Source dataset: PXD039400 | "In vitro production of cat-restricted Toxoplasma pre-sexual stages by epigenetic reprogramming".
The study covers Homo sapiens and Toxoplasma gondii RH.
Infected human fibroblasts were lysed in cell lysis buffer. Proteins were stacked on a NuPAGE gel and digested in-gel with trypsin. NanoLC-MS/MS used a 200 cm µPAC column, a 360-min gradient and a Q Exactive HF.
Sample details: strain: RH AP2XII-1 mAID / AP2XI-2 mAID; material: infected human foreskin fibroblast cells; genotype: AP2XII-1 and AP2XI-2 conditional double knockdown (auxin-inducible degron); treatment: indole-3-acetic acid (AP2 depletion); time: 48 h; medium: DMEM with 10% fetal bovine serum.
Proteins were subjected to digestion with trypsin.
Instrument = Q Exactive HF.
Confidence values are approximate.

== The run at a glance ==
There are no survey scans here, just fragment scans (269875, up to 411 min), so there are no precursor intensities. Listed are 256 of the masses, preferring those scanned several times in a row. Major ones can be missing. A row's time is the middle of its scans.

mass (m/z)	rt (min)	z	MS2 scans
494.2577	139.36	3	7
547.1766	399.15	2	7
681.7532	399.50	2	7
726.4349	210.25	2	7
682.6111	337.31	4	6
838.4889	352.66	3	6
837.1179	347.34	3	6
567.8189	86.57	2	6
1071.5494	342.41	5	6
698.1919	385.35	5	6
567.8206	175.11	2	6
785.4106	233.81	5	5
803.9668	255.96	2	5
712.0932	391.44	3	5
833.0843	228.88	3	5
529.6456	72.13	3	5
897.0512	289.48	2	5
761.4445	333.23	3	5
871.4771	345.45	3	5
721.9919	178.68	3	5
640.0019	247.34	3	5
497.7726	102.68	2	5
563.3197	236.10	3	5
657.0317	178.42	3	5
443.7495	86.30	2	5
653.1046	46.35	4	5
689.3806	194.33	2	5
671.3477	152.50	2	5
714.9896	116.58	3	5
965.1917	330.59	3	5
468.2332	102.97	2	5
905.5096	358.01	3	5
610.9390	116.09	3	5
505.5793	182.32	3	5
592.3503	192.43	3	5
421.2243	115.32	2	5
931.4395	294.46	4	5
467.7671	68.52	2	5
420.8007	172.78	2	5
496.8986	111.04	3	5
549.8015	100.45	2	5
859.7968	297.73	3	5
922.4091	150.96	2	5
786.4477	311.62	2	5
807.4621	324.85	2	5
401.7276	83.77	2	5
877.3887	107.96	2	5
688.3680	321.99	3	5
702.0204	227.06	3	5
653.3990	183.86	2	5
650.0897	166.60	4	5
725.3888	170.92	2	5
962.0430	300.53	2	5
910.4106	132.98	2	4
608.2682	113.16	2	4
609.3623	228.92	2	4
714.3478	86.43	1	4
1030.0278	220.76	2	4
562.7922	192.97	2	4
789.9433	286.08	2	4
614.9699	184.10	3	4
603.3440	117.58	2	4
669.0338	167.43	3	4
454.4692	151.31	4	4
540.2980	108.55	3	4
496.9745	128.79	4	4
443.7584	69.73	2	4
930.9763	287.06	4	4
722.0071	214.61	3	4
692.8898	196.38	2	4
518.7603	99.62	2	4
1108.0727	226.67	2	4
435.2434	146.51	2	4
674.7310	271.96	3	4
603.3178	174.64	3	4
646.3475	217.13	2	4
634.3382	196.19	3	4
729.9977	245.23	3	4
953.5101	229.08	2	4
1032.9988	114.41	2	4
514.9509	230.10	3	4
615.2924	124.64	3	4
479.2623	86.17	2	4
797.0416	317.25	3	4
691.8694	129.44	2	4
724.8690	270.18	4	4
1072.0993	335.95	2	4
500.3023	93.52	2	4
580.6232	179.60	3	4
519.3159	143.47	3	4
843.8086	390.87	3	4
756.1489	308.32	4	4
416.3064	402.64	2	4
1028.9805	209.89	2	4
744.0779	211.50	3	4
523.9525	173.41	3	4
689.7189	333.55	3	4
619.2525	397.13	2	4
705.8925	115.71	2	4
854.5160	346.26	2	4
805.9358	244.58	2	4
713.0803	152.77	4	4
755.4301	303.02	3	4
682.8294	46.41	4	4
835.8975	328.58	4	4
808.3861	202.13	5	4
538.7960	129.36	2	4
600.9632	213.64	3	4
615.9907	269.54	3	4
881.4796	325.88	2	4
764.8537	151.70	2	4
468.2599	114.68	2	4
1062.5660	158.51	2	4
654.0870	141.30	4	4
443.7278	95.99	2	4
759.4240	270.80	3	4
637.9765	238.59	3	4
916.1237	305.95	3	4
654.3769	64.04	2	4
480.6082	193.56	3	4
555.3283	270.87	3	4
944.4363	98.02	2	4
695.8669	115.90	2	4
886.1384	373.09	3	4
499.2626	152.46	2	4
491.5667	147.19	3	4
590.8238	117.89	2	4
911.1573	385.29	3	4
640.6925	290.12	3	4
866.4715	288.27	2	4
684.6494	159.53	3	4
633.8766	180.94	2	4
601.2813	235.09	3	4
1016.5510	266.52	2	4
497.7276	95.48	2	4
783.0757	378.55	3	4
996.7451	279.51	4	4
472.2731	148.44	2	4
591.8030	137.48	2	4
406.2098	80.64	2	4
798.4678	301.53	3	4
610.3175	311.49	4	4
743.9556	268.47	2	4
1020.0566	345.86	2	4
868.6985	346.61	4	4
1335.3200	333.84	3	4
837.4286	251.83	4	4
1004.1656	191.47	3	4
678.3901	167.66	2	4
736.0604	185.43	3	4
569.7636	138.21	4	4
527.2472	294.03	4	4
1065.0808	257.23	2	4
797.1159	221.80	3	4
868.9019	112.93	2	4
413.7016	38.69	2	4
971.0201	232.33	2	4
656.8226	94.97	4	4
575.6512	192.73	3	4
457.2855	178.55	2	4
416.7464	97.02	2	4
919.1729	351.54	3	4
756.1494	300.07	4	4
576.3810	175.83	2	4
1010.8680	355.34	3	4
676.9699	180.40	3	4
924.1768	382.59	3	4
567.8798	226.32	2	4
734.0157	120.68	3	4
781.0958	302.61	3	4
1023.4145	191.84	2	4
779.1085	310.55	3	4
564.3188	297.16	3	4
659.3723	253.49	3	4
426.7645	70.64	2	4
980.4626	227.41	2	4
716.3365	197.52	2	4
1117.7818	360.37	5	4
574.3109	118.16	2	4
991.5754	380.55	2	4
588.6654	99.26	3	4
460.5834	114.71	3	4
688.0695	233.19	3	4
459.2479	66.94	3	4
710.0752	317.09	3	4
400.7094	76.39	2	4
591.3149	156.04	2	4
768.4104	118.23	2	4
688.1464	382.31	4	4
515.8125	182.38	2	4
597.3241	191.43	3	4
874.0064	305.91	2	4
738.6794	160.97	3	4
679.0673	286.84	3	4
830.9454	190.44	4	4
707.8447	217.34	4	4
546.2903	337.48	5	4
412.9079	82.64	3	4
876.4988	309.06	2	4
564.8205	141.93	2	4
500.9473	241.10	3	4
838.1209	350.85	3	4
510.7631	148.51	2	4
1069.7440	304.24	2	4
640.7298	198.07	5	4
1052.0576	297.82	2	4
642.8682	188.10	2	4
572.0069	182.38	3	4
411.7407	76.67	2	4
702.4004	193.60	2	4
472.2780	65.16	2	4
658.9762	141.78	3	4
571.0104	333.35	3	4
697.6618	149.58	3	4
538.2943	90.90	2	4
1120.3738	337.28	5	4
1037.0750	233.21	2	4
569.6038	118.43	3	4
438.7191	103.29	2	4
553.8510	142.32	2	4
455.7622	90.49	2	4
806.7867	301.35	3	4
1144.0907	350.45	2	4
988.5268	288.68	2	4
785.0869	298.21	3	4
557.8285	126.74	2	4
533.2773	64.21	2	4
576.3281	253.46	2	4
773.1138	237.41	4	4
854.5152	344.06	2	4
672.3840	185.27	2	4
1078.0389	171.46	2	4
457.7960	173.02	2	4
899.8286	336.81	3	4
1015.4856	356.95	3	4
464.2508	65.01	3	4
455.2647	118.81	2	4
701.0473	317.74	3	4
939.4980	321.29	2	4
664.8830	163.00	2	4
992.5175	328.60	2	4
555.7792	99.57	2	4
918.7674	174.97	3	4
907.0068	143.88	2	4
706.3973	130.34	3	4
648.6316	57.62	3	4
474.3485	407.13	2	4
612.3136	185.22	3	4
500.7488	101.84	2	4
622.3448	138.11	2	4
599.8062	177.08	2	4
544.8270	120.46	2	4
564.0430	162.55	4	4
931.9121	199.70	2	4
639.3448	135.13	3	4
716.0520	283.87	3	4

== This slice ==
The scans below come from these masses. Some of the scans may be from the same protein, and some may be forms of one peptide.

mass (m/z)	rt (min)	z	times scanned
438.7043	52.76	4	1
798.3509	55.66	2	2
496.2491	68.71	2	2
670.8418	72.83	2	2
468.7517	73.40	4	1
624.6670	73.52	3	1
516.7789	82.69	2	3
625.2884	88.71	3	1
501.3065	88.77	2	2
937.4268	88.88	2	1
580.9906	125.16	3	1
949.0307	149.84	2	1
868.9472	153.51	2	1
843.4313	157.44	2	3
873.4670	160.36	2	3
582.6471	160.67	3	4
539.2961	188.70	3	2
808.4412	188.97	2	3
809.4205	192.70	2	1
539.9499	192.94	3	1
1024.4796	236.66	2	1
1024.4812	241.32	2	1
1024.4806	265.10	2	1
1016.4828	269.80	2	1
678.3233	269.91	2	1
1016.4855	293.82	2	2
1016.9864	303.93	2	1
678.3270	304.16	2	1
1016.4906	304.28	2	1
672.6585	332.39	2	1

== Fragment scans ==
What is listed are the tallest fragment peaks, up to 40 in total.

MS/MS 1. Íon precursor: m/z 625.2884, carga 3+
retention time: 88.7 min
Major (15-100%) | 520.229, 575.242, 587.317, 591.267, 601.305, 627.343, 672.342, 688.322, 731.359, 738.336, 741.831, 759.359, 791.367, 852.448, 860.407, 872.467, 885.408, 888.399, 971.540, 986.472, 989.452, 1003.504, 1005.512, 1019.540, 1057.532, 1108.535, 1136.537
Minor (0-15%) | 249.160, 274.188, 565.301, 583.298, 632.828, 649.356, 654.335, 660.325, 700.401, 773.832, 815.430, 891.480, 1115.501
What each peak is: 520.229 is y4, 591.267 is y5 +A, 738.336 is y6 +F, 885.408 is y7 +F, 1115.501 is y9 +ET, 688.322 is b6, 759.359 is b7 +A, 888.399 is b8 +E, 989.452 is b9 +T, 1136.537 is b10 +F, 660.325 is a6, 731.359 is a7, 860.407 is a8
Best candidate: RGLNC(cam)SAETFFAC(cam)QGR
Conf.: 90%
Runners-up: none

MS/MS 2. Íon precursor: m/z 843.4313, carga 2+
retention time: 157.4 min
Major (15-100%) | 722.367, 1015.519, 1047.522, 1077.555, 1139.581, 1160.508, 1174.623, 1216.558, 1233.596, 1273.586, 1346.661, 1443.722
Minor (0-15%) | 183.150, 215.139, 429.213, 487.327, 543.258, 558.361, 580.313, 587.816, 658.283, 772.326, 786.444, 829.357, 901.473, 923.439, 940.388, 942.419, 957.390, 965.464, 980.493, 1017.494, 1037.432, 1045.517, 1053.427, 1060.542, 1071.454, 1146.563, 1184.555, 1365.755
What each peak is: 487.327 is y4, 558.361 is y5 +A, 786.444 is y7 +NN, 901.473 is y8 +D, 1015.519 is y9 +N, 1233.596 is y10 +W(diox), 1346.661 is y11 +L, 1443.722 is y12 +P, 722.367 is y12^2, 1216.558 is y10-NH3, 215.139 is a2, 429.213 is int. PLW(diox), 543.258 is int. PLW(diox)N, 658.283 is int. PLW(diox)ND, 772.326 is int. PLW(diox)NDN
Best candidate: ELPLW(diox)NDNNANLLK
Conf.: 90%
Runners-up: none

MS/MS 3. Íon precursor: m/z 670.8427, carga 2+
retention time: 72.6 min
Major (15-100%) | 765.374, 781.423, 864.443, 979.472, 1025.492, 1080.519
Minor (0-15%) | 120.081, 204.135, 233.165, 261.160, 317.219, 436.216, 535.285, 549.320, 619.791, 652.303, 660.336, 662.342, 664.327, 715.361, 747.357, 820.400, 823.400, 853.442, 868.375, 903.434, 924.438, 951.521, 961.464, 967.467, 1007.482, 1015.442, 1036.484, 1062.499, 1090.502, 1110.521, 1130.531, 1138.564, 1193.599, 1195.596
What each peak is: 436.216 is y4, 535.285 is y5 +V, 664.327 is y6 +E, 765.374 is y7 +T, 864.443 is y8 +V, 979.472 is y9 +D, 1080.519 is y10 +T, 1193.599 is y11 +L, 261.160 is b2 +FL, 747.357 is y7-H2O, 961.464 is y9-H2O, 1062.499 is y10-H2O, 233.165 is a2, 120.081 is imm. F
Best candidate: FLTDVTEVSSSR
Conf.: 99%
Runners-up: none
Looks chimeric with: EDLRLPEGDLGK (2+), giving 204.135 is y2, 317.219 is y3, 715.361 is y7, 853.442 is b7, 1025.492 is b9, 1195.596 is b11

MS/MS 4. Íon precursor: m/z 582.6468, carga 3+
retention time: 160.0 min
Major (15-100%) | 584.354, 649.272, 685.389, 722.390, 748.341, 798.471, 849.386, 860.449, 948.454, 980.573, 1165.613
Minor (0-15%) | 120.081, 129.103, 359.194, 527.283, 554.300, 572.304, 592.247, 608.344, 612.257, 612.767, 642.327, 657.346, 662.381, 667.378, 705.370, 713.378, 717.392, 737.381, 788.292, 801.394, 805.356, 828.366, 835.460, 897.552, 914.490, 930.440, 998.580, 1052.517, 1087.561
What each peak is: 592.247 is y4, 649.272 is y5 +G, 748.341 is y6 +V, 849.386 is y7 +T, 948.454 is y8 +V, 572.304 is b6, 685.389 is b7 +L, 798.471 is b8 +I, 897.552 is b9 +V, 998.580 is b10 +T, 722.390 is b14^2, 930.440 is y8-H2O, 554.300 is b6-H2O, 667.378 is b7-H2O, 980.573 is b10-H2O, 713.378 is b14-H2O^2
Best candidate: KGDLASLIVTVGC(cam)EQR
Conf.: 99%
Runners-up: none

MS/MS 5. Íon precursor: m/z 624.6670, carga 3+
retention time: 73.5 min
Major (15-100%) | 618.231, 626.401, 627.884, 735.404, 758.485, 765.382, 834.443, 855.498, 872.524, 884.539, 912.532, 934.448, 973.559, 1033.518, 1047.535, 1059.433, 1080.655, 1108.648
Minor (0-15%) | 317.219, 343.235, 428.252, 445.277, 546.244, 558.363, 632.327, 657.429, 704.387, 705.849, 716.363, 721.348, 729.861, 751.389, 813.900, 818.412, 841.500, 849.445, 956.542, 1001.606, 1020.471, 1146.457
What each peak is: 343.235 is y3 +PVK, 1001.606 is y9, 627.884 is y11^2 +PR, 618.231 is b5, 729.861 is b12^2, 765.382 is b13^2 +A, 721.348 is b12-NH3^2
Best candidate: EC(cam)GRDPRPYLLTAPVK
Conf.: 90%
Runners-up: none
Looks chimeric with: GDTTNTVLQGLK (2+), giving 317.219 is y3, 445.277 is y4, 558.363 is y5, 657.429 is y6, 872.524 is y8

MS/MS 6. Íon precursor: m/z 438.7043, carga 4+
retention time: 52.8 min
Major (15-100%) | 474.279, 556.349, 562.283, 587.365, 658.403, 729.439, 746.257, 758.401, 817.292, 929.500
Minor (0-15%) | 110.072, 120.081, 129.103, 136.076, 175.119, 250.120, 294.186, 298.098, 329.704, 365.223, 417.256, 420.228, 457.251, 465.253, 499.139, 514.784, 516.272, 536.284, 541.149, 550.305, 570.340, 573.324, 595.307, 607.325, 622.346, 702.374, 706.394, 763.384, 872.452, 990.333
What each peak is: 175.119 is y1 +R, 417.256 is y3 +NK, 474.279 is y4 +G, 587.365 is y5 +L, 294.186 is y5^2, 658.403 is y6 +A, 329.704 is y6^2, 729.439 is y7 +A, 365.223 is y7^2, 457.251 is y4-NH3, 570.340 is y5-NH3, 250.120 is a2, 298.098 is int. C(cam)H, 110.072 is imm. H, 120.081 is imm. F, 136.076 is imm. Y
Best candidate: NYC(cam)HFDGEAALGNKR
Conf.: 90%
Runners-up: none

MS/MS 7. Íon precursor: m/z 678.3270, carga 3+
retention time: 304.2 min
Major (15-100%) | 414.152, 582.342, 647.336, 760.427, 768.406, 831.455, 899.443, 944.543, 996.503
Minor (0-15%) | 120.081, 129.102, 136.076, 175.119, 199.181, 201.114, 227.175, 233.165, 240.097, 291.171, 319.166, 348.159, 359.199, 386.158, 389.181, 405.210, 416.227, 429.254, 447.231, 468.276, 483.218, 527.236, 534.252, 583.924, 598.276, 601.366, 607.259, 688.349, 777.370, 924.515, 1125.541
What each peak is: 175.119 is y1 +R, 582.342 is y4 +FFI, 768.406 is y6 +AD, 899.443 is y7 +M, 996.503 is y8 +P, 348.159 is b3 +M(ox)SI, 447.231 is b4 +V, 607.259 is b5 +C(cam), 777.370 is b7 +IG, 120.081 is imm. F
Best candidate: M(ox)SIVC(cam)IGMGAPMADFFIR at M+1
Conf.: 99%
Runners-up: none

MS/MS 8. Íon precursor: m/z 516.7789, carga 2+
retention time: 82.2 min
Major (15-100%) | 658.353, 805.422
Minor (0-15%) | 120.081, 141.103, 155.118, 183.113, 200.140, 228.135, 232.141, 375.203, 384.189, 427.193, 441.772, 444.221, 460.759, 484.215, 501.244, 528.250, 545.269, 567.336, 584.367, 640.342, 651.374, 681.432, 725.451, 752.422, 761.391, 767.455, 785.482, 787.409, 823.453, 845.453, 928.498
What each peak is: 232.141 is y2 +GR, 444.221 is y4 +PD, 545.269 is y5 +T, 658.353 is y6 +L, 805.422 is y7 +F, 228.135 is b2 +NI, 375.203 is b3 +F, 427.193 is y4-NH3, 640.342 is y6-H2O, 787.409 is y7-H2O, 200.140 is a2, 120.081 is imm. F
Best candidate: NIFLTPDGR
Conf.: 99%
Runners-up: none

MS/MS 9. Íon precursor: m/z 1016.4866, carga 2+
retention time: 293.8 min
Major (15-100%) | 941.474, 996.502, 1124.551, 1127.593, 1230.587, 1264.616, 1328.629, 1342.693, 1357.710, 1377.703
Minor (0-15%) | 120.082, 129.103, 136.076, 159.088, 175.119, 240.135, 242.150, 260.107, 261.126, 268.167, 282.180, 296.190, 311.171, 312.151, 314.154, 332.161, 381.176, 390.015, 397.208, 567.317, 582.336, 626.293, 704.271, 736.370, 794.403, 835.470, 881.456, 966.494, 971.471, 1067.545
What each peak is: 175.119 is y1 +R, 582.336 is y4 +FFI, 996.502 is y8, 1067.545 is y9 +A, 1124.551 is y10 +G, 1328.629 is y12 +GM(ox), 332.161 is b3 +MSI, 1264.616 is y12-CH4SO, 1377.703 is y13-CH4SO, 314.154 is b3-H2O, 120.082 is imm. F
Best candidate: MSIVC(cam)IGM(ox)GAPMADFFIR
Conf.: 90%
Runners-up: none

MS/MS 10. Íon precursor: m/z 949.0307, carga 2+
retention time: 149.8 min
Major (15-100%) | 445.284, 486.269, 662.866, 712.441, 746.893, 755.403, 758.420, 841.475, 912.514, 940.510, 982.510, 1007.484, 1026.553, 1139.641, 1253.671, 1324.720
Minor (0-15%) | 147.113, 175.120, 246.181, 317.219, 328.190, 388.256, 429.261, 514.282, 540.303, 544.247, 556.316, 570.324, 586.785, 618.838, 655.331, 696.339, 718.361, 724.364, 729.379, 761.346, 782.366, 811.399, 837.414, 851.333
What each peak is: 147.113 is y1 +K, 246.181 is y2 +V, 317.219 is y3 +A, 388.256 is y4 +A, 445.284 is y5 +G, 758.420 is y8 +NAQ, 486.269 is b4, 712.441 is b6 +LI, 841.475 is b7 +E, 912.514 is b8 +A, 1026.553 is b9 +N, 1139.641 is b10 +L, 570.324 is b10^2, 1253.671 is b11 +N, 1324.720 is b12 +A, 662.866 is b12^2, 755.403 is b14^2 +QG, 556.316 is y6-NH3, 618.838 is b11-NH3^2, 746.893 is b14-NH3^2, 940.510 is prec-NH3^2
Best candidate: RLTDLIEANLNAQGAAVK
Conf.: 99%
Runners-up: none

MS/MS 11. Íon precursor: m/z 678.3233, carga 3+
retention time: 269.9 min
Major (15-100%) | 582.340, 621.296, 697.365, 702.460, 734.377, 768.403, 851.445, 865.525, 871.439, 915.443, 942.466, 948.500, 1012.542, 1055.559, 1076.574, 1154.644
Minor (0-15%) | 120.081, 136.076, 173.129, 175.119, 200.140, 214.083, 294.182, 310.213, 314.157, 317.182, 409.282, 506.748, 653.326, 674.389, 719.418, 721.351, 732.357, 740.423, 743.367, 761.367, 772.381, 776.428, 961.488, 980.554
What each peak is: 175.119 is y1 +R, 582.340 is y4 +FFI, 697.365 is y5 +D, 768.403 is y6 +A, 915.443 is y7 +M(ox), 506.748 is y8^2 +P, 721.351 is y13^2, 761.367 is b7, 851.445 is y7-CH4SO, 314.157 is b3-H2O, 120.081 is imm. F
Best candidate: MSIVC(cam)IGMGAPM(ox)ADFFIR at M+1
Conf.: 90%
Runners-up: none

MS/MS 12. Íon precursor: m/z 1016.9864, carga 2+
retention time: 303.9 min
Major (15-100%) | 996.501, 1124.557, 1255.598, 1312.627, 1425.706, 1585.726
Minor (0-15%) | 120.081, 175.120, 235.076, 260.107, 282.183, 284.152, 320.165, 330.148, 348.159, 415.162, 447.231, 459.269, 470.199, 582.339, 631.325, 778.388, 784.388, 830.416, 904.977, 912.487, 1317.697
What each peak is: 175.120 is y1 +R, 582.339 is y4 +FFI, 996.501 is y8, 1124.557 is y10 +GA, 1255.598 is y11 +M, 1312.627 is y12 +G, 1425.706 is y13 +I, 1585.726 is y14 +C(cam), 235.076 is b2 +M(ox)S, 348.159 is b3 +I, 447.231 is b4 +V, 330.148 is b3-H2O, 320.165 is a3, 260.107 is int. VC(cam), 120.081 is imm. F
Best candidate: M(ox)SIVC(cam)IGMGAPMADFFIR at M+1
Conf.: 99%
Runners-up: none

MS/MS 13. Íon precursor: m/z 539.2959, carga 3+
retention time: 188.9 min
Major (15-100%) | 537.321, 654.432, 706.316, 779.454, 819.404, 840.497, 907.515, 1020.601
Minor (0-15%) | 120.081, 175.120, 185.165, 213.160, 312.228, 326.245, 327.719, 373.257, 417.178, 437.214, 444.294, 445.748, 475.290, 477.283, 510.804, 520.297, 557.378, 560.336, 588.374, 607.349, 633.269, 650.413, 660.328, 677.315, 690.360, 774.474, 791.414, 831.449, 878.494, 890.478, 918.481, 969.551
What each peak is: 175.120 is y1 +R, 373.257 is y3 +VV, 444.294 is y4 +A, 557.378 is y5 +L, 654.432 is y6 +P, 327.719 is y6^2, 840.497 is y8 +GE, 417.178 is b4-H2O, 120.081 is imm. F
Best candidate: EASFVLEGEPLAVVR
Conf.: 99%
Runners-up: none
Looks chimeric with: LGHEPGDLVLVIQELPHKR (4+), giving 437.214 is b4, 650.413 is y5, 706.316 is b7, 779.454 is y6, 819.404 is b8, 907.515 is y7, 1020.601 is y8

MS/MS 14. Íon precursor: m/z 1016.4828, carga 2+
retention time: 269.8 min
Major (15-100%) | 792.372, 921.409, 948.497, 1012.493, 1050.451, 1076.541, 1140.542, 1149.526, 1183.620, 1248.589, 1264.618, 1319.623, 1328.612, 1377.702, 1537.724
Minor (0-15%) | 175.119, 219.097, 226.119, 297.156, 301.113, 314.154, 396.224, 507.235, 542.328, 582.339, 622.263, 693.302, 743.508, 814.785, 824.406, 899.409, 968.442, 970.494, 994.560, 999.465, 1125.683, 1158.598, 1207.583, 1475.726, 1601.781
Same precursor as scan 9, but 24 min earlier. A modification may sit on another residue here, which would move the fragments between the two sites. Recurring here: scan 9's y1, y4 and y12.
What each peak is: 175.119 is y1 +R, 582.339 is y4 +FFI, 1012.493 is y8, 1140.542 is y10 +GA, 1328.612 is y12 +GM, 948.497 is y8-CH4SO, 1264.618 is y12-CH4SO, 1377.702 is y13-CH4SO, 1537.724 is y14-CH4SO, 314.154 is b3-H2O
Best candidate: MSIVC(cam)IGMGAPM(ox)ADFFIR
Conf.: 90%
Runners-up: none

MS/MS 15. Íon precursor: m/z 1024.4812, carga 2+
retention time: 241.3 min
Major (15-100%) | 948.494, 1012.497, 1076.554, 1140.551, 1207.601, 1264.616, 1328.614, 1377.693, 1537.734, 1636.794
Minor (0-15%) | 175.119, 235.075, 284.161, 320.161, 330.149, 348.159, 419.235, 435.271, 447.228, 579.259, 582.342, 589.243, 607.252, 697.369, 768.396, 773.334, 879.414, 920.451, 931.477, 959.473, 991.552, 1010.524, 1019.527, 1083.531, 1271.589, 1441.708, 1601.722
Compared with scan 9, the neutral mass is about 15.99 Da heavier. Shared peaks include that scan's y1, y4 and y12. Shifted by that mass: that scan's b3 to 348.159, y8 to 1012.497, y9 to 1083.531, y10 to 1140.551.
What each peak is: 175.119 is y1 +R, 435.271 is y3 +FI, 582.342 is y4 +F, 697.369 is y5 +D, 768.396 is y6 +A, 1012.497 is y8 +PM(ox), 1083.531 is y9 +A, 1140.551 is y10 +G, 1271.589 is y11 +M, 1328.614 is y12 +G, 1441.708 is y13 +I, 1601.722 is y14 +C(cam), 235.075 is b2 +M(ox)S, 348.159 is b3 +I, 447.228 is b4 +V, 607.252 is b5 +C(cam), 948.494 is y8-CH4SO, 1019.527 is y9-CH4SO, 1076.554 is y10-CH4SO, 1207.601 is y11-CH4SO, 1264.616 is y12-CH4SO, 1377.693 is y13-CH4SO, 1537.734 is y14-CH4SO, 1636.794 is y15-CH4SO, 284.161 is b3-CH4SO, 330.149 is b3-H2O, 589.243 is b5-H2O, 320.161 is a3, 419.235 is a4
Best candidate: M(ox)SIVC(cam)IGMGAPM(ox)ADFFIR
Conf.: 99%
Runners-up: none

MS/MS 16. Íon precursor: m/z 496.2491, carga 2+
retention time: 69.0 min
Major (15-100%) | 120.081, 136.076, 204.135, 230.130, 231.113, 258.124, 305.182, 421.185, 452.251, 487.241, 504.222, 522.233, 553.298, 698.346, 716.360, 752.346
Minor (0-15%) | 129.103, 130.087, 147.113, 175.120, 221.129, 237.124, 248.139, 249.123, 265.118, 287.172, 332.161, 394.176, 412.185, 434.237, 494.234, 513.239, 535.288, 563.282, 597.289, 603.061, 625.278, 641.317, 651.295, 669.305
What each peak is: 147.113 is y1 +K, 204.135 is y2 +G, 305.182 is y3 +T, 452.251 is y4 +F, 553.298 is y5 +T, 716.360 is y6 +Y, 129.103 is y1-H2O, 130.087 is y1-NH3, 287.172 is y3-H2O, 434.237 is y4-H2O, 535.288 is y5-H2O, 698.346 is y6-H2O, 258.124 is b2-H2O, 421.185 is b3-H2O, 522.233 is b4-H2O, 669.305 is b5-H2O, 248.139 is a2, 487.241 is prec-H2O^2, 221.129 is int. TF-CO, 231.113 is int. TF-H2O, 237.124 is int. YT-CO, 249.123 is int. TF, 265.118 is int. YT, 394.176 is int. FYT-H2O, 412.185 is int. FYT, 513.239 is int. YTFT, 120.081 is imm. F, 136.076 is imm. Y
Best candidate: QFYTFTGK
Conf.: 99%
Runners-up: none

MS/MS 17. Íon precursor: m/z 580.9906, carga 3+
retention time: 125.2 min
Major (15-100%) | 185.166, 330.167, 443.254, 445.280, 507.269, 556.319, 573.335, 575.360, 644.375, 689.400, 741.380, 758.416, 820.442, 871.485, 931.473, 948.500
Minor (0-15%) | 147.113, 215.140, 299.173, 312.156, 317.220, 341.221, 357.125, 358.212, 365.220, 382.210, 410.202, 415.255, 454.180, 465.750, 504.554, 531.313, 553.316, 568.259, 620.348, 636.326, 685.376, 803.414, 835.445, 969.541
Compared with scan 10, the neutral mass is about 156.10 Da lighter. The peaks in common include scan 10's y1, y3, y5 and y8. Moved by the same mass: that scan's b4 to 330.167 (b3 here), b7 to 685.376 (b6 here).
What each peak is: 147.113 is y1 +K, 317.220 is y3 +AV, 445.280 is y5 +GA, 573.335 is y6 +Q, 644.375 is y7 +A, 758.416 is y8 +N, 215.140 is b2 +LT, 330.167 is b3 +D, 443.254 is b4 +L, 685.376 is b6 +IE, 556.319 is y6-NH3, 741.380 is y8-NH3, 312.156 is b3-H2O, 415.255 is a4, 299.173 is int. ANL
Best candidate: LTDLIEANLNAQGAAVK
Conf.: 99%
Runners-up: none
Looks chimeric with: VIQMNPLFAK (2+), giving 341.221 is b3, 365.220 is y3, 575.360 is y5, 689.400 is y6, 820.442 is y7, 948.500 is y8

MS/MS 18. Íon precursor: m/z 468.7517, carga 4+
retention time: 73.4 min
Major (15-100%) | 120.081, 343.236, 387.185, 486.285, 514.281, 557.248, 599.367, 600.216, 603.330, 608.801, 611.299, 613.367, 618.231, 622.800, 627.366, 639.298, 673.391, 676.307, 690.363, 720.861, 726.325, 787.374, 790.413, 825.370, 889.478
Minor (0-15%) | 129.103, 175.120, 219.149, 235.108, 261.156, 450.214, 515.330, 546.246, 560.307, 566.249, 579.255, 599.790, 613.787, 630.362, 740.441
What each peak is: 343.236 is y3 +PVK, 618.231 is b5, 566.249 is b9^2, 622.800 is b10^2 +L, 129.103 is y1-H2O, 600.216 is b5-H2O, 557.248 is b9-H2O^2, 613.787 is b10-H2O^2, 720.861 is b12-H2O^2, 514.281 is int. PRPY, 740.441 is int. PRPYLL
Best candidate: EC(cam)GRDPRPYLLTAPVK
Conf.: 90%
Runners-up: none

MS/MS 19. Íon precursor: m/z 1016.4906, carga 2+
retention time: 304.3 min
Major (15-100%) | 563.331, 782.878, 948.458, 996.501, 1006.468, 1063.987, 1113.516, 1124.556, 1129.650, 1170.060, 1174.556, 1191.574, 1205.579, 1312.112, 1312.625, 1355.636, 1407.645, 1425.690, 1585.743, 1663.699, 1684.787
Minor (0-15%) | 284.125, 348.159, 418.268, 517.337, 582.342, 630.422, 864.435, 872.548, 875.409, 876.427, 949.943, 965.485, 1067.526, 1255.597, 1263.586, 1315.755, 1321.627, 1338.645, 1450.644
The same precursor as scan 9, but 11 min later. A modification may sit on another residue here, which would move the fragments between the two sites. Recurring here: that scan's y4, y8, y9 and y10.
What each peak is: 582.342 is y4, 996.501 is y8, 1067.526 is y9 +A, 1124.556 is y10 +G, 1255.597 is y11 +M, 1312.625 is y12 +G, 1425.690 is y13 +I, 1585.743 is y14 +C(cam), 1684.787 is y15 +V, 348.159 is b3 +M(ox)SI, 1450.644 is b14
Best candidate: M(ox)SIVC(cam)IGMGAPMADFFIR
Conf.: 90%
Runners-up: none
Looks chimeric with: QFAPIHAEAPEFMEMSVEQEILVTGIK (3+), giving 418.268 is y4, 517.337 is y5, 630.422 is y6, 872.548 is y8, 965.485 is b9, 1129.650 is y10, 1191.574 is b11, 1315.755 is y12, 1338.645 is b12

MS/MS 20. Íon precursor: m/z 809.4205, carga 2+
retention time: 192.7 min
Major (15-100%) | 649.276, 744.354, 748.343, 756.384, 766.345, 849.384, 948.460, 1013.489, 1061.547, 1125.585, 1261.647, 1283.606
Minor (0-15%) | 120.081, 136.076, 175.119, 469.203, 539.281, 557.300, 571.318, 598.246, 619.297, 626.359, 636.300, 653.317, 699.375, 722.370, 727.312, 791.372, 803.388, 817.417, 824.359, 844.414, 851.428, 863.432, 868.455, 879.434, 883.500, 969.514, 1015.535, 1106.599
Compared with scan 4, this peptide measures about 128.09 Da lighter. The peaks in common include scan 4's y5, y6, y7 and y8. Shifted by that mass: scan 4's b7 to 557.300 (b6 here).
What each peak is: 175.119 is y1 +R, 649.276 is y5, 748.343 is y6 +V, 849.384 is y7 +T, 948.460 is y8 +V, 1061.547 is y9 +I, 1261.647 is y11 +SL, 557.300 is b6, 539.281 is b6-H2O
Best candidate: GDLASLIVTVGC(cam)EQR
Conf.: 99%
Runners-up: none

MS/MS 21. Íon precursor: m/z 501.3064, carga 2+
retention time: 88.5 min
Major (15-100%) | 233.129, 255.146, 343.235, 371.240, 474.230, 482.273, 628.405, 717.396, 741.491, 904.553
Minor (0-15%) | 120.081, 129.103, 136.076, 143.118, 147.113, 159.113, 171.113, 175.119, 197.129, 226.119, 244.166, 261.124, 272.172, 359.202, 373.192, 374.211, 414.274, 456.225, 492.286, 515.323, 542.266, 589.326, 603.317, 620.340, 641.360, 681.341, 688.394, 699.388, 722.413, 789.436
What each peak is: 147.113 is y1 +K, 343.235 is y3 +PV, 414.274 is y4 +A, 515.323 is y5 +T, 628.405 is y6 +L, 741.491 is y7 +L, 904.553 is y8 +Y, 261.124 is b2 +PY, 374.211 is b3 +L, 129.103 is y1-H2O, 233.129 is a2, 136.076 is imm. Y
Best candidate: PYLLTAPVK
Conf.: 99%
Runners-up: none

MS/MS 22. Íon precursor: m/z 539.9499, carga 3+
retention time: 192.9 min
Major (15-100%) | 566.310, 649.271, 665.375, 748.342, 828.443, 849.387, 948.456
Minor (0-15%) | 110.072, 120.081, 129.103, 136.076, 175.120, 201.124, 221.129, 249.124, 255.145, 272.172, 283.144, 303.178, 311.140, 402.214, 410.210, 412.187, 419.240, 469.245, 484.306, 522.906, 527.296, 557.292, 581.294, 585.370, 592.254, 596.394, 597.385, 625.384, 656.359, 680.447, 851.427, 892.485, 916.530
The same neutral mass as scan 20, in a different charge state and at about the same time. Shared peaks include that scan's b6, y1, y5, y6, y7 and y8.
What each peak is: 175.120 is y1 +R, 303.178 is y2 +Q, 592.254 is y4 +C(cam)E, 649.271 is y5 +G, 748.342 is y6 +V, 849.387 is y7 +T, 948.456 is y8 +V, 557.292 is b6
Best candidate: GDLASLIVTVGC(cam)EQR
Conf.: 99%
Runners-up: none

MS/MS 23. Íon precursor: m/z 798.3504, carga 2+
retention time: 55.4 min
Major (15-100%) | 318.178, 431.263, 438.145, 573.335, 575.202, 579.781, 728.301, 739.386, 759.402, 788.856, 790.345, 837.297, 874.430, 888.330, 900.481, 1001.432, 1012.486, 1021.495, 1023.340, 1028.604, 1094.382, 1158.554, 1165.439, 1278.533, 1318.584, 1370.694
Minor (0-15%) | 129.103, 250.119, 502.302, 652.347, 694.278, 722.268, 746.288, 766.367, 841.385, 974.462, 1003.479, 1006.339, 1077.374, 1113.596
Compared with scan 6, this peptide measures about 156.10 Da lighter. Shifted by that mass: that scan's y4 to 318.178 (y3 here), y5 to 431.263 (y4 here), y6 to 502.302 (y5 here), y7 to 573.335 (y6 here).
What each peak is: 318.178 is y3 +GNK, 431.263 is y4 +L, 502.302 is y5 +A, 573.335 is y6 +A, 759.402 is y8 +GE, 874.430 is y9 +D, 1021.495 is y10 +F, 1158.554 is y11 +H, 579.781 is y11^2, 1318.584 is y12 +C(cam), 438.145 is b3 +NYC(cam), 575.202 is b4 +H, 722.268 is b5 +F, 837.297 is b6 +D, 1165.439 is b10, 1278.533 is b11 +L, 129.103 is y1-H2O, 1003.479 is y10-H2O, 1006.339 is b8-NH3, 1077.374 is b9-NH3, 250.119 is a2, 694.278 is a5
Best candidate: NYC(cam)HFDGEAALGNK
Conf.: 99%
Runners-up: none

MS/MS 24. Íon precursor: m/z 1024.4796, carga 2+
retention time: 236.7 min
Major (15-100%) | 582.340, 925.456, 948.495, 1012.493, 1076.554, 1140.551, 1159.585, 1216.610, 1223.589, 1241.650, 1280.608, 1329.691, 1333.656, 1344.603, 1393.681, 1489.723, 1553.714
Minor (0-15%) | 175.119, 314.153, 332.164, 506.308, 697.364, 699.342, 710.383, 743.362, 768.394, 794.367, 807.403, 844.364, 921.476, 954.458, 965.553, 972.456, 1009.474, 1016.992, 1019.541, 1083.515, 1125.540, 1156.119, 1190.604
Same precursor as scan 15, but 5 min earlier. A modification may sit on another residue here, which would move the fragments between the two sites. The peaks in common include that scan's y1, y4, y5, y6, y8, y9 and y10.
What each peak is: 175.119 is y1 +R, 582.340 is y4 +FFI, 697.364 is y5 +D, 768.394 is y6 +A, 1012.493 is y8 +PM(ox), 1083.515 is y9 +A, 1140.551 is y10 +G, 1344.603 is y12 +GM(ox), 332.164 is b3 +MSI, 948.495 is y8-CH4SO, 1076.554 is y10-CH4SO, 1223.589 is y11-CH4SO, 1280.608 is y12-CH4SO, 1553.714 is y14-CH4SO, 314.153 is b3-H2O, 743.362 is b7-H2O
Best candidate: MSIVC(cam)IGM(ox)GAPM(ox)ADFFIR
Conf.: 99%
Runners-up: none

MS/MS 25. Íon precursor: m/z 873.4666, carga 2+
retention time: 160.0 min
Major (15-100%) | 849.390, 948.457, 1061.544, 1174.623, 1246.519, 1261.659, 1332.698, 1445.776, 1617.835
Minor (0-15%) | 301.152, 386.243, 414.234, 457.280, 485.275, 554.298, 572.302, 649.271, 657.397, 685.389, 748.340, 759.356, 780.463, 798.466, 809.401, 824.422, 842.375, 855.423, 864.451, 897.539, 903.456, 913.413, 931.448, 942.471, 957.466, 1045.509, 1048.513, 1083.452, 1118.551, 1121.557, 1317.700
Same neutral mass as scan 4, in a different charge state and at about the same time. The peaks in common include scan 4's b6, b7, b8, b9, y5, y6, y7 and y8.
What each peak is: 649.271 is y5, 748.340 is y6 +V, 849.390 is y7 +T, 948.457 is y8 +V, 1061.544 is y9 +I, 1174.623 is y10 +L, 1261.659 is y11 +S, 1332.698 is y12 +A, 1445.776 is y13 +L, 1617.835 is y15 +GD, 301.152 is b3 +KGD, 414.234 is b4 +L, 485.275 is b5 +A, 572.302 is b6 +S, 685.389 is b7 +L, 798.466 is b8 +I, 897.539 is b9 +V, 554.298 is b6-H2O, 780.463 is b8-H2O, 457.280 is a5, 657.397 is a7, 864.451 is prec-H2O^2
Best candidate: KGDLASLIVTVGC(cam)EQR
Conf.: 99%
Runners-up: none

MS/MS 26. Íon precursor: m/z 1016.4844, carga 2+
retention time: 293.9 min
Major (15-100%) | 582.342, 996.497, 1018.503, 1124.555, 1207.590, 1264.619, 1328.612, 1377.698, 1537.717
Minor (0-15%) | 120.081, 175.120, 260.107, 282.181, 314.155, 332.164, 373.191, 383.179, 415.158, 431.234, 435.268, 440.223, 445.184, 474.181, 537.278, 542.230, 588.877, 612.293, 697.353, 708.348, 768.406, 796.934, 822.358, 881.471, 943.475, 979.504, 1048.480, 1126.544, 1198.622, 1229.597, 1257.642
Same precursor as scan 14, but 24 min later. A modification may sit on another residue here, which would move the fragments between the two sites. Shared peaks include that scan's y1, y4 and y12.
What each peak is: 175.120 is y1 +R, 435.268 is y3 +FI, 582.342 is y4 +F, 768.406 is y6 +AD, 996.497 is y8 +PM, 1124.555 is y10 +GA, 1328.612 is y12 +GM(ox), 332.164 is b3 +MSI, 431.234 is b4 +V, 1207.590 is y11-CH4SO, 1264.619 is y12-CH4SO, 1377.698 is y13-CH4SO, 314.155 is b3-H2O, 260.107 is int. VC(cam), 373.191 is int. IVC(cam), 120.081 is imm. F
Best candidate: MSIVC(cam)IGM(ox)GAPMADFFIR
Conf.: 99%
Runners-up: none

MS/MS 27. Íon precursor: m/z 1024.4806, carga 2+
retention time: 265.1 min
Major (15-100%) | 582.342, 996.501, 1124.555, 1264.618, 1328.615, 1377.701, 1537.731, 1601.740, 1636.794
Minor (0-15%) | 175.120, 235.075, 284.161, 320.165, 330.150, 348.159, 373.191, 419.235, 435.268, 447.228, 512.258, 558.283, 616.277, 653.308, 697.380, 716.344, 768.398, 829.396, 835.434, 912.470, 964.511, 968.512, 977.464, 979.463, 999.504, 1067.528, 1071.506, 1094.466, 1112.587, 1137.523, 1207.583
Same precursor as scan 15, but 24 min later. A modification may sit on another residue here, which would move the fragments between the two sites. The peaks in common include scan 15's b3, b4, y1, y3, y4, y6, y12 and y14.
What each peak is: 175.120 is y1 +R, 435.268 is y3 +FI, 582.342 is y4 +F, 768.398 is y6 +AD, 996.501 is y8 +PM, 1067.528 is y9 +A, 1124.555 is y10 +G, 1328.615 is y12 +GM(ox), 1601.740 is y14 +C(cam)I, 235.075 is b2 +M(ox)S, 348.159 is b3 +I, 447.228 is b4 +V, 979.463 is y8-NH3, 1264.618 is y12-CH4SO, 1377.701 is y13-CH4SO, 1537.731 is y14-CH4SO, 1636.794 is y15-CH4SO, 284.161 is b3-CH4SO, 330.150 is b3-H2O, 320.165 is a3, 419.235 is a4, 373.191 is int. IVC(cam)
Best candidate: M(ox)SIVC(cam)IGM(ox)GAPMADFFIR
Conf.: 99%
Runners-up: none

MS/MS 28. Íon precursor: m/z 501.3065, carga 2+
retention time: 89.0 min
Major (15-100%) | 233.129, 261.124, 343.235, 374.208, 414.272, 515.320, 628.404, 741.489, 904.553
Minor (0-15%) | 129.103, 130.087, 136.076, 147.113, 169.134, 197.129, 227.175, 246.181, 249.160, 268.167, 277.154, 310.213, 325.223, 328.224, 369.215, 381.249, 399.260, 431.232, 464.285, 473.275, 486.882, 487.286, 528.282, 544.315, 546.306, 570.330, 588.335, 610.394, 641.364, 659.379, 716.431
Same precursor as scan 21. The peaks in common include that scan's b3, y1, y3, y4, y5, y6, y7 and y8.
What each peak is: 147.113 is y1 +K, 246.181 is y2 +V, 343.235 is y3 +P, 414.272 is y4 +A, 515.320 is y5 +T, 628.404 is y6 +L, 741.489 is y7 +L, 904.553 is y8 +Y, 261.124 is b2 +PY, 374.208 is b3 +L, 588.335 is b5 +LT, 659.379 is b6 +A, 129.103 is y1-H2O, 130.087 is y1-NH3, 325.223 is y3-H2O, 249.160 is y5-H2O^2, 610.394 is y6-H2O, 570.330 is b5-H2O, 641.364 is b6-H2O, 233.129 is a2, 169.134 is int. PV-CO, 197.129 is int. PV, 227.175 is int. LL, 268.167 is int. APV, 277.154 is int. YL, 310.213 is int. LLT-H2O, 328.224 is int. LLT, 369.215 is int. TAPV, 399.260 is int. LLTA, 136.076 is imm. Y
Best candidate: PYLLTAPVK
Conf.: 99%
Runners-up: none

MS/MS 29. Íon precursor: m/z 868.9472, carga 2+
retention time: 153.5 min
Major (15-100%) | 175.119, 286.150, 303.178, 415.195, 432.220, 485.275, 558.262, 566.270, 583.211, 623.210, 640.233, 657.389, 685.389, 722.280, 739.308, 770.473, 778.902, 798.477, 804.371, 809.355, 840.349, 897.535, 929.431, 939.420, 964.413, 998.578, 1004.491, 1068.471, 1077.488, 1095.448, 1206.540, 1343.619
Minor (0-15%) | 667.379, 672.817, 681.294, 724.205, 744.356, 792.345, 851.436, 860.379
Against scan 4, the neutral mass is about 9.04 Da lighter. The peaks in common include that scan's b7, b8, b9 and b10. Shifted by that mass: that scan's y4 to 583.211, y5 to 640.233, y6 to 739.308, y7 to 840.349, y8 to 939.420.
What each peak is: 175.119 is y1 +R, 303.178 is y2 +Q, 432.220 is y3 +E, 583.211 is y4 +C(triox), 640.233 is y5 +G, 739.308 is y6 +V, 840.349 is y7 +T, 939.420 is y8 +V, 485.275 is b5, 685.389 is b7 +SL, 798.477 is b8 +I, 897.535 is b9 +V, 998.578 is b10 +T, 286.150 is y2-NH3, 415.195 is y3-NH3, 623.210 is y5-NH3, 722.280 is y6-NH3, 667.379 is b7-H2O, 657.389 is a7, 770.473 is a8
Best candidate: KGDLASLIVTVGC(triox)EQR
Conf.: 90%
Runners-up: none

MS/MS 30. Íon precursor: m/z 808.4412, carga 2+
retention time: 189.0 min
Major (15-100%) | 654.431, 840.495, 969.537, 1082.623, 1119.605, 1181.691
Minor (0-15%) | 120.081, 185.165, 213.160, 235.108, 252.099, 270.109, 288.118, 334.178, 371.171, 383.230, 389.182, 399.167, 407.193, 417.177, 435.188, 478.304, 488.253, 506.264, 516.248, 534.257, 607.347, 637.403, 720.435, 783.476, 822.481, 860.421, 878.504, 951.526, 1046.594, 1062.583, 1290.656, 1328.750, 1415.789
What each peak is: 654.431 is y6, 783.476 is y7 +E, 840.495 is y8 +G, 969.537 is y9 +E, 1082.623 is y10 +L, 1181.691 is y11 +V, 1328.750 is y12 +F, 1415.789 is y13 +S, 288.118 is b3 +EAS, 435.188 is b4 +F, 534.257 is b5 +V, 637.403 is y6-NH3, 383.230 is y7-H2O^2, 822.481 is y8-H2O, 951.526 is y9-H2O, 270.109 is b3-H2O, 417.177 is b4-H2O, 516.248 is b5-H2O, 407.193 is a4, 506.264 is a5, 185.165 is int. VL-CO, 213.160 is int. VL, 235.108 is int. SF, 334.178 is int. SFV, 120.081 is imm. F
Best candidate: EASFVLEGEPLAVVR
Conf.: 99%
Runners-up: none

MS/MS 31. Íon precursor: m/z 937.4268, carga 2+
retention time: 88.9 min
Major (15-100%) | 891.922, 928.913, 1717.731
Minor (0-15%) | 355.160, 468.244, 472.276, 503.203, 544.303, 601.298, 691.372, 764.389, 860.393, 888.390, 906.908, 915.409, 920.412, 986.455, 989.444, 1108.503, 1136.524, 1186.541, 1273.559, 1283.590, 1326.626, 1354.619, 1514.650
Same neutral mass as scan 1, in a different charge state and at about the same time. Shared peaks include that scan's b8, b9 and b10.
What each peak is: 986.455 is y8, 1186.541 is y10 +AE, 1273.559 is y11 +S, 1717.731 is y15, 601.298 is b5, 888.390 is b8 +SAE, 989.444 is b9 +T, 1136.524 is b10 +F, 1283.590 is b11 +F, 1354.619 is b12 +A, 1514.650 is b13 +C(cam), 503.203 is y4-NH3, 1326.626 is a12, 928.913 is prec-NH3^2
Best candidate: RGLNC(cam)SAETFFAC(cam)QGR
Conf.: 99%
Runners-up: none

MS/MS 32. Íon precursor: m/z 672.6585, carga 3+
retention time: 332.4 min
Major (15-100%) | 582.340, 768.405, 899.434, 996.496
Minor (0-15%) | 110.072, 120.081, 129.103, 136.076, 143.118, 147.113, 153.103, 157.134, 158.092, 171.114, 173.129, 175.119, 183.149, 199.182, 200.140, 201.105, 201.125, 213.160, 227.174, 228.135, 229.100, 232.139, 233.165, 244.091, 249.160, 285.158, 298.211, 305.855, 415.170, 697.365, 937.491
Relative to scan 14, the neutral mass is about 16.00 Da lighter. The peaks in common include scan 14's y1 and y4. Moved by the same mass: scan 14's y8 to 996.496.
What each peak is: 175.119 is y1 +R, 582.340 is y4 +FFI, 697.365 is y5 +D, 768.405 is y6 +A, 899.434 is y7 +M, 996.496 is y8 +P, 158.092 is y1-NH3, 143.118 is int. IG-CO, 171.114 is int. IG, 173.129 is int. SI-CO, 201.105 is int. PM-CO, 201.125 is int. SI, 213.160 is int. IV, 229.100 is int. PM, 120.081 is imm. F
Best candidate: MSIVC(cam)IGMGAPMADFFIR
Conf.: 90%
Runners-up: none

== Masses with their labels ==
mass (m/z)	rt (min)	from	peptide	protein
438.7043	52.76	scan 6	NYC(cam)HFDGEAALGNKR	Phosphorylase family protein (A0A0F7V4E5)
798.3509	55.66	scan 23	NYC(cam)HFDGEAALGNK	Phosphorylase family protein (A0A0F7V4E5)
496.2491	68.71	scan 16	QFYTFTGK	Phosphorylase family protein (A0A0F7V4E5)
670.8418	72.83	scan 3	FLTDVTEVSSSR	Phosphorylase family protein (A0A0F7V4E5)
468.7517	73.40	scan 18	EC(cam)GRDPRPYLLTAPVK	Phosphorylase family protein (A0A0F7V4E5)
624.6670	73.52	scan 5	EC(cam)GRDPRPYLLTAPVK	Phosphorylase family protein (A0A0F7V4E5)
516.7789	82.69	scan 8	NIFLTPDGR	Phosphorylase family protein (A0A0F7V4E5)
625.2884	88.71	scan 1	RGLNC(cam)SAETFFAC(cam)QGR	Phosphorylase family protein (A0A0F7V4E5)
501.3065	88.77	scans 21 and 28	PYLLTAPVK	Phosphorylase family protein (A0A0F7V4E5)
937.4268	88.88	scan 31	RGLNC(cam)SAETFFAC(cam)QGR	Phosphorylase family protein (A0A0F7V4E5)
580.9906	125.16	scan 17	LTDLIEANLNAQGAAVK	Phosphorylase family protein (A0A0F7V4E5)
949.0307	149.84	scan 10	RLTDLIEANLNAQGAAVK	Phosphorylase family protein (A0A0F7V4E5)
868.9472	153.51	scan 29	KGDLASLIVTVGC(triox)EQR	Phosphorylase family protein (A0A0F7V4E5)
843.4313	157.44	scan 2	ELPLW(diox)NDNNANLLK	Phosphorylase family protein (A0A0F7V4E5)
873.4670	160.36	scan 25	KGDLASLIVTVGC(cam)EQR	Phosphorylase family protein (A0A0F7V4E5)
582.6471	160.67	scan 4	KGDLASLIVTVGC(cam)EQR	Phosphorylase family protein (A0A0F7V4E5)
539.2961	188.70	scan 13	EASFVLEGEPLAVVR	Phosphorylase family protein (A0A0F7V4E5)
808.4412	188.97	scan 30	EASFVLEGEPLAVVR	Phosphorylase family protein (A0A0F7V4E5)
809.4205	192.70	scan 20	GDLASLIVTVGC(cam)EQR	Phosphorylase family protein (A0A0F7V4E5)
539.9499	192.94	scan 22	GDLASLIVTVGC(cam)EQR	Phosphorylase family protein (A0A0F7V4E5)
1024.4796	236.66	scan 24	MSIVC(cam)IGM(ox)GAPM(ox)ADFFIR	Phosphorylase family protein (A0A0F7V4E5)
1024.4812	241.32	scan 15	M(ox)SIVC(cam)IGMGAPM(ox)ADFFIR	Phosphorylase family protein (A0A0F7V4E5)
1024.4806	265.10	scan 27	M(ox)SIVC(cam)IGM(ox)GAPMADFFIR	Phosphorylase family protein (A0A0F7V4E5)
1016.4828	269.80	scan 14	MSIVC(cam)IGMGAPM(ox)ADFFIR	Phosphorylase family protein (A0A0F7V4E5)
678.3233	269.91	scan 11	MSIVC(cam)IGMGAPM(ox)ADFFIR at M+1	Phosphorylase family protein (A0A0F7V4E5)
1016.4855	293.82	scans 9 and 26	MSIVC(cam)IGM(ox)GAPMADFFIR	Phosphorylase family protein (A0A0F7V4E5)
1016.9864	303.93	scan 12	M(ox)SIVC(cam)IGMGAPMADFFIR at M+1	Phosphorylase family protein (A0A0F7V4E5)
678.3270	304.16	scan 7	M(ox)SIVC(cam)IGMGAPMADFFIR at M+1	Phosphorylase family protein (A0A0F7V4E5)
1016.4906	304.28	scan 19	M(ox)SIVC(cam)IGMGAPMADFFIR	Phosphorylase family protein (A0A0F7V4E5)
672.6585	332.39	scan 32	MSIVC(cam)IGMGAPMADFFIR	Phosphorylase family protein (A0A0F7V4E5)

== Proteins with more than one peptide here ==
- Scans 1, 2, 3, 4, 5, 6, 7, 8, 9, 10, 11, 12, 13, 14, 15, 16, 17, 18, 19, 20, 21, 22, 23, 24, 25, 26, 27, 28, 29, 30, 31 and 32: 15 peptides of Phosphorylase family protein (BN1205_094720, A0A0F7V4E5, Toxoplasma gondii). These scans cover residues 8-16, 24-39, 47-66, 74-106, 134-164 and 168-215 of its 303 residues.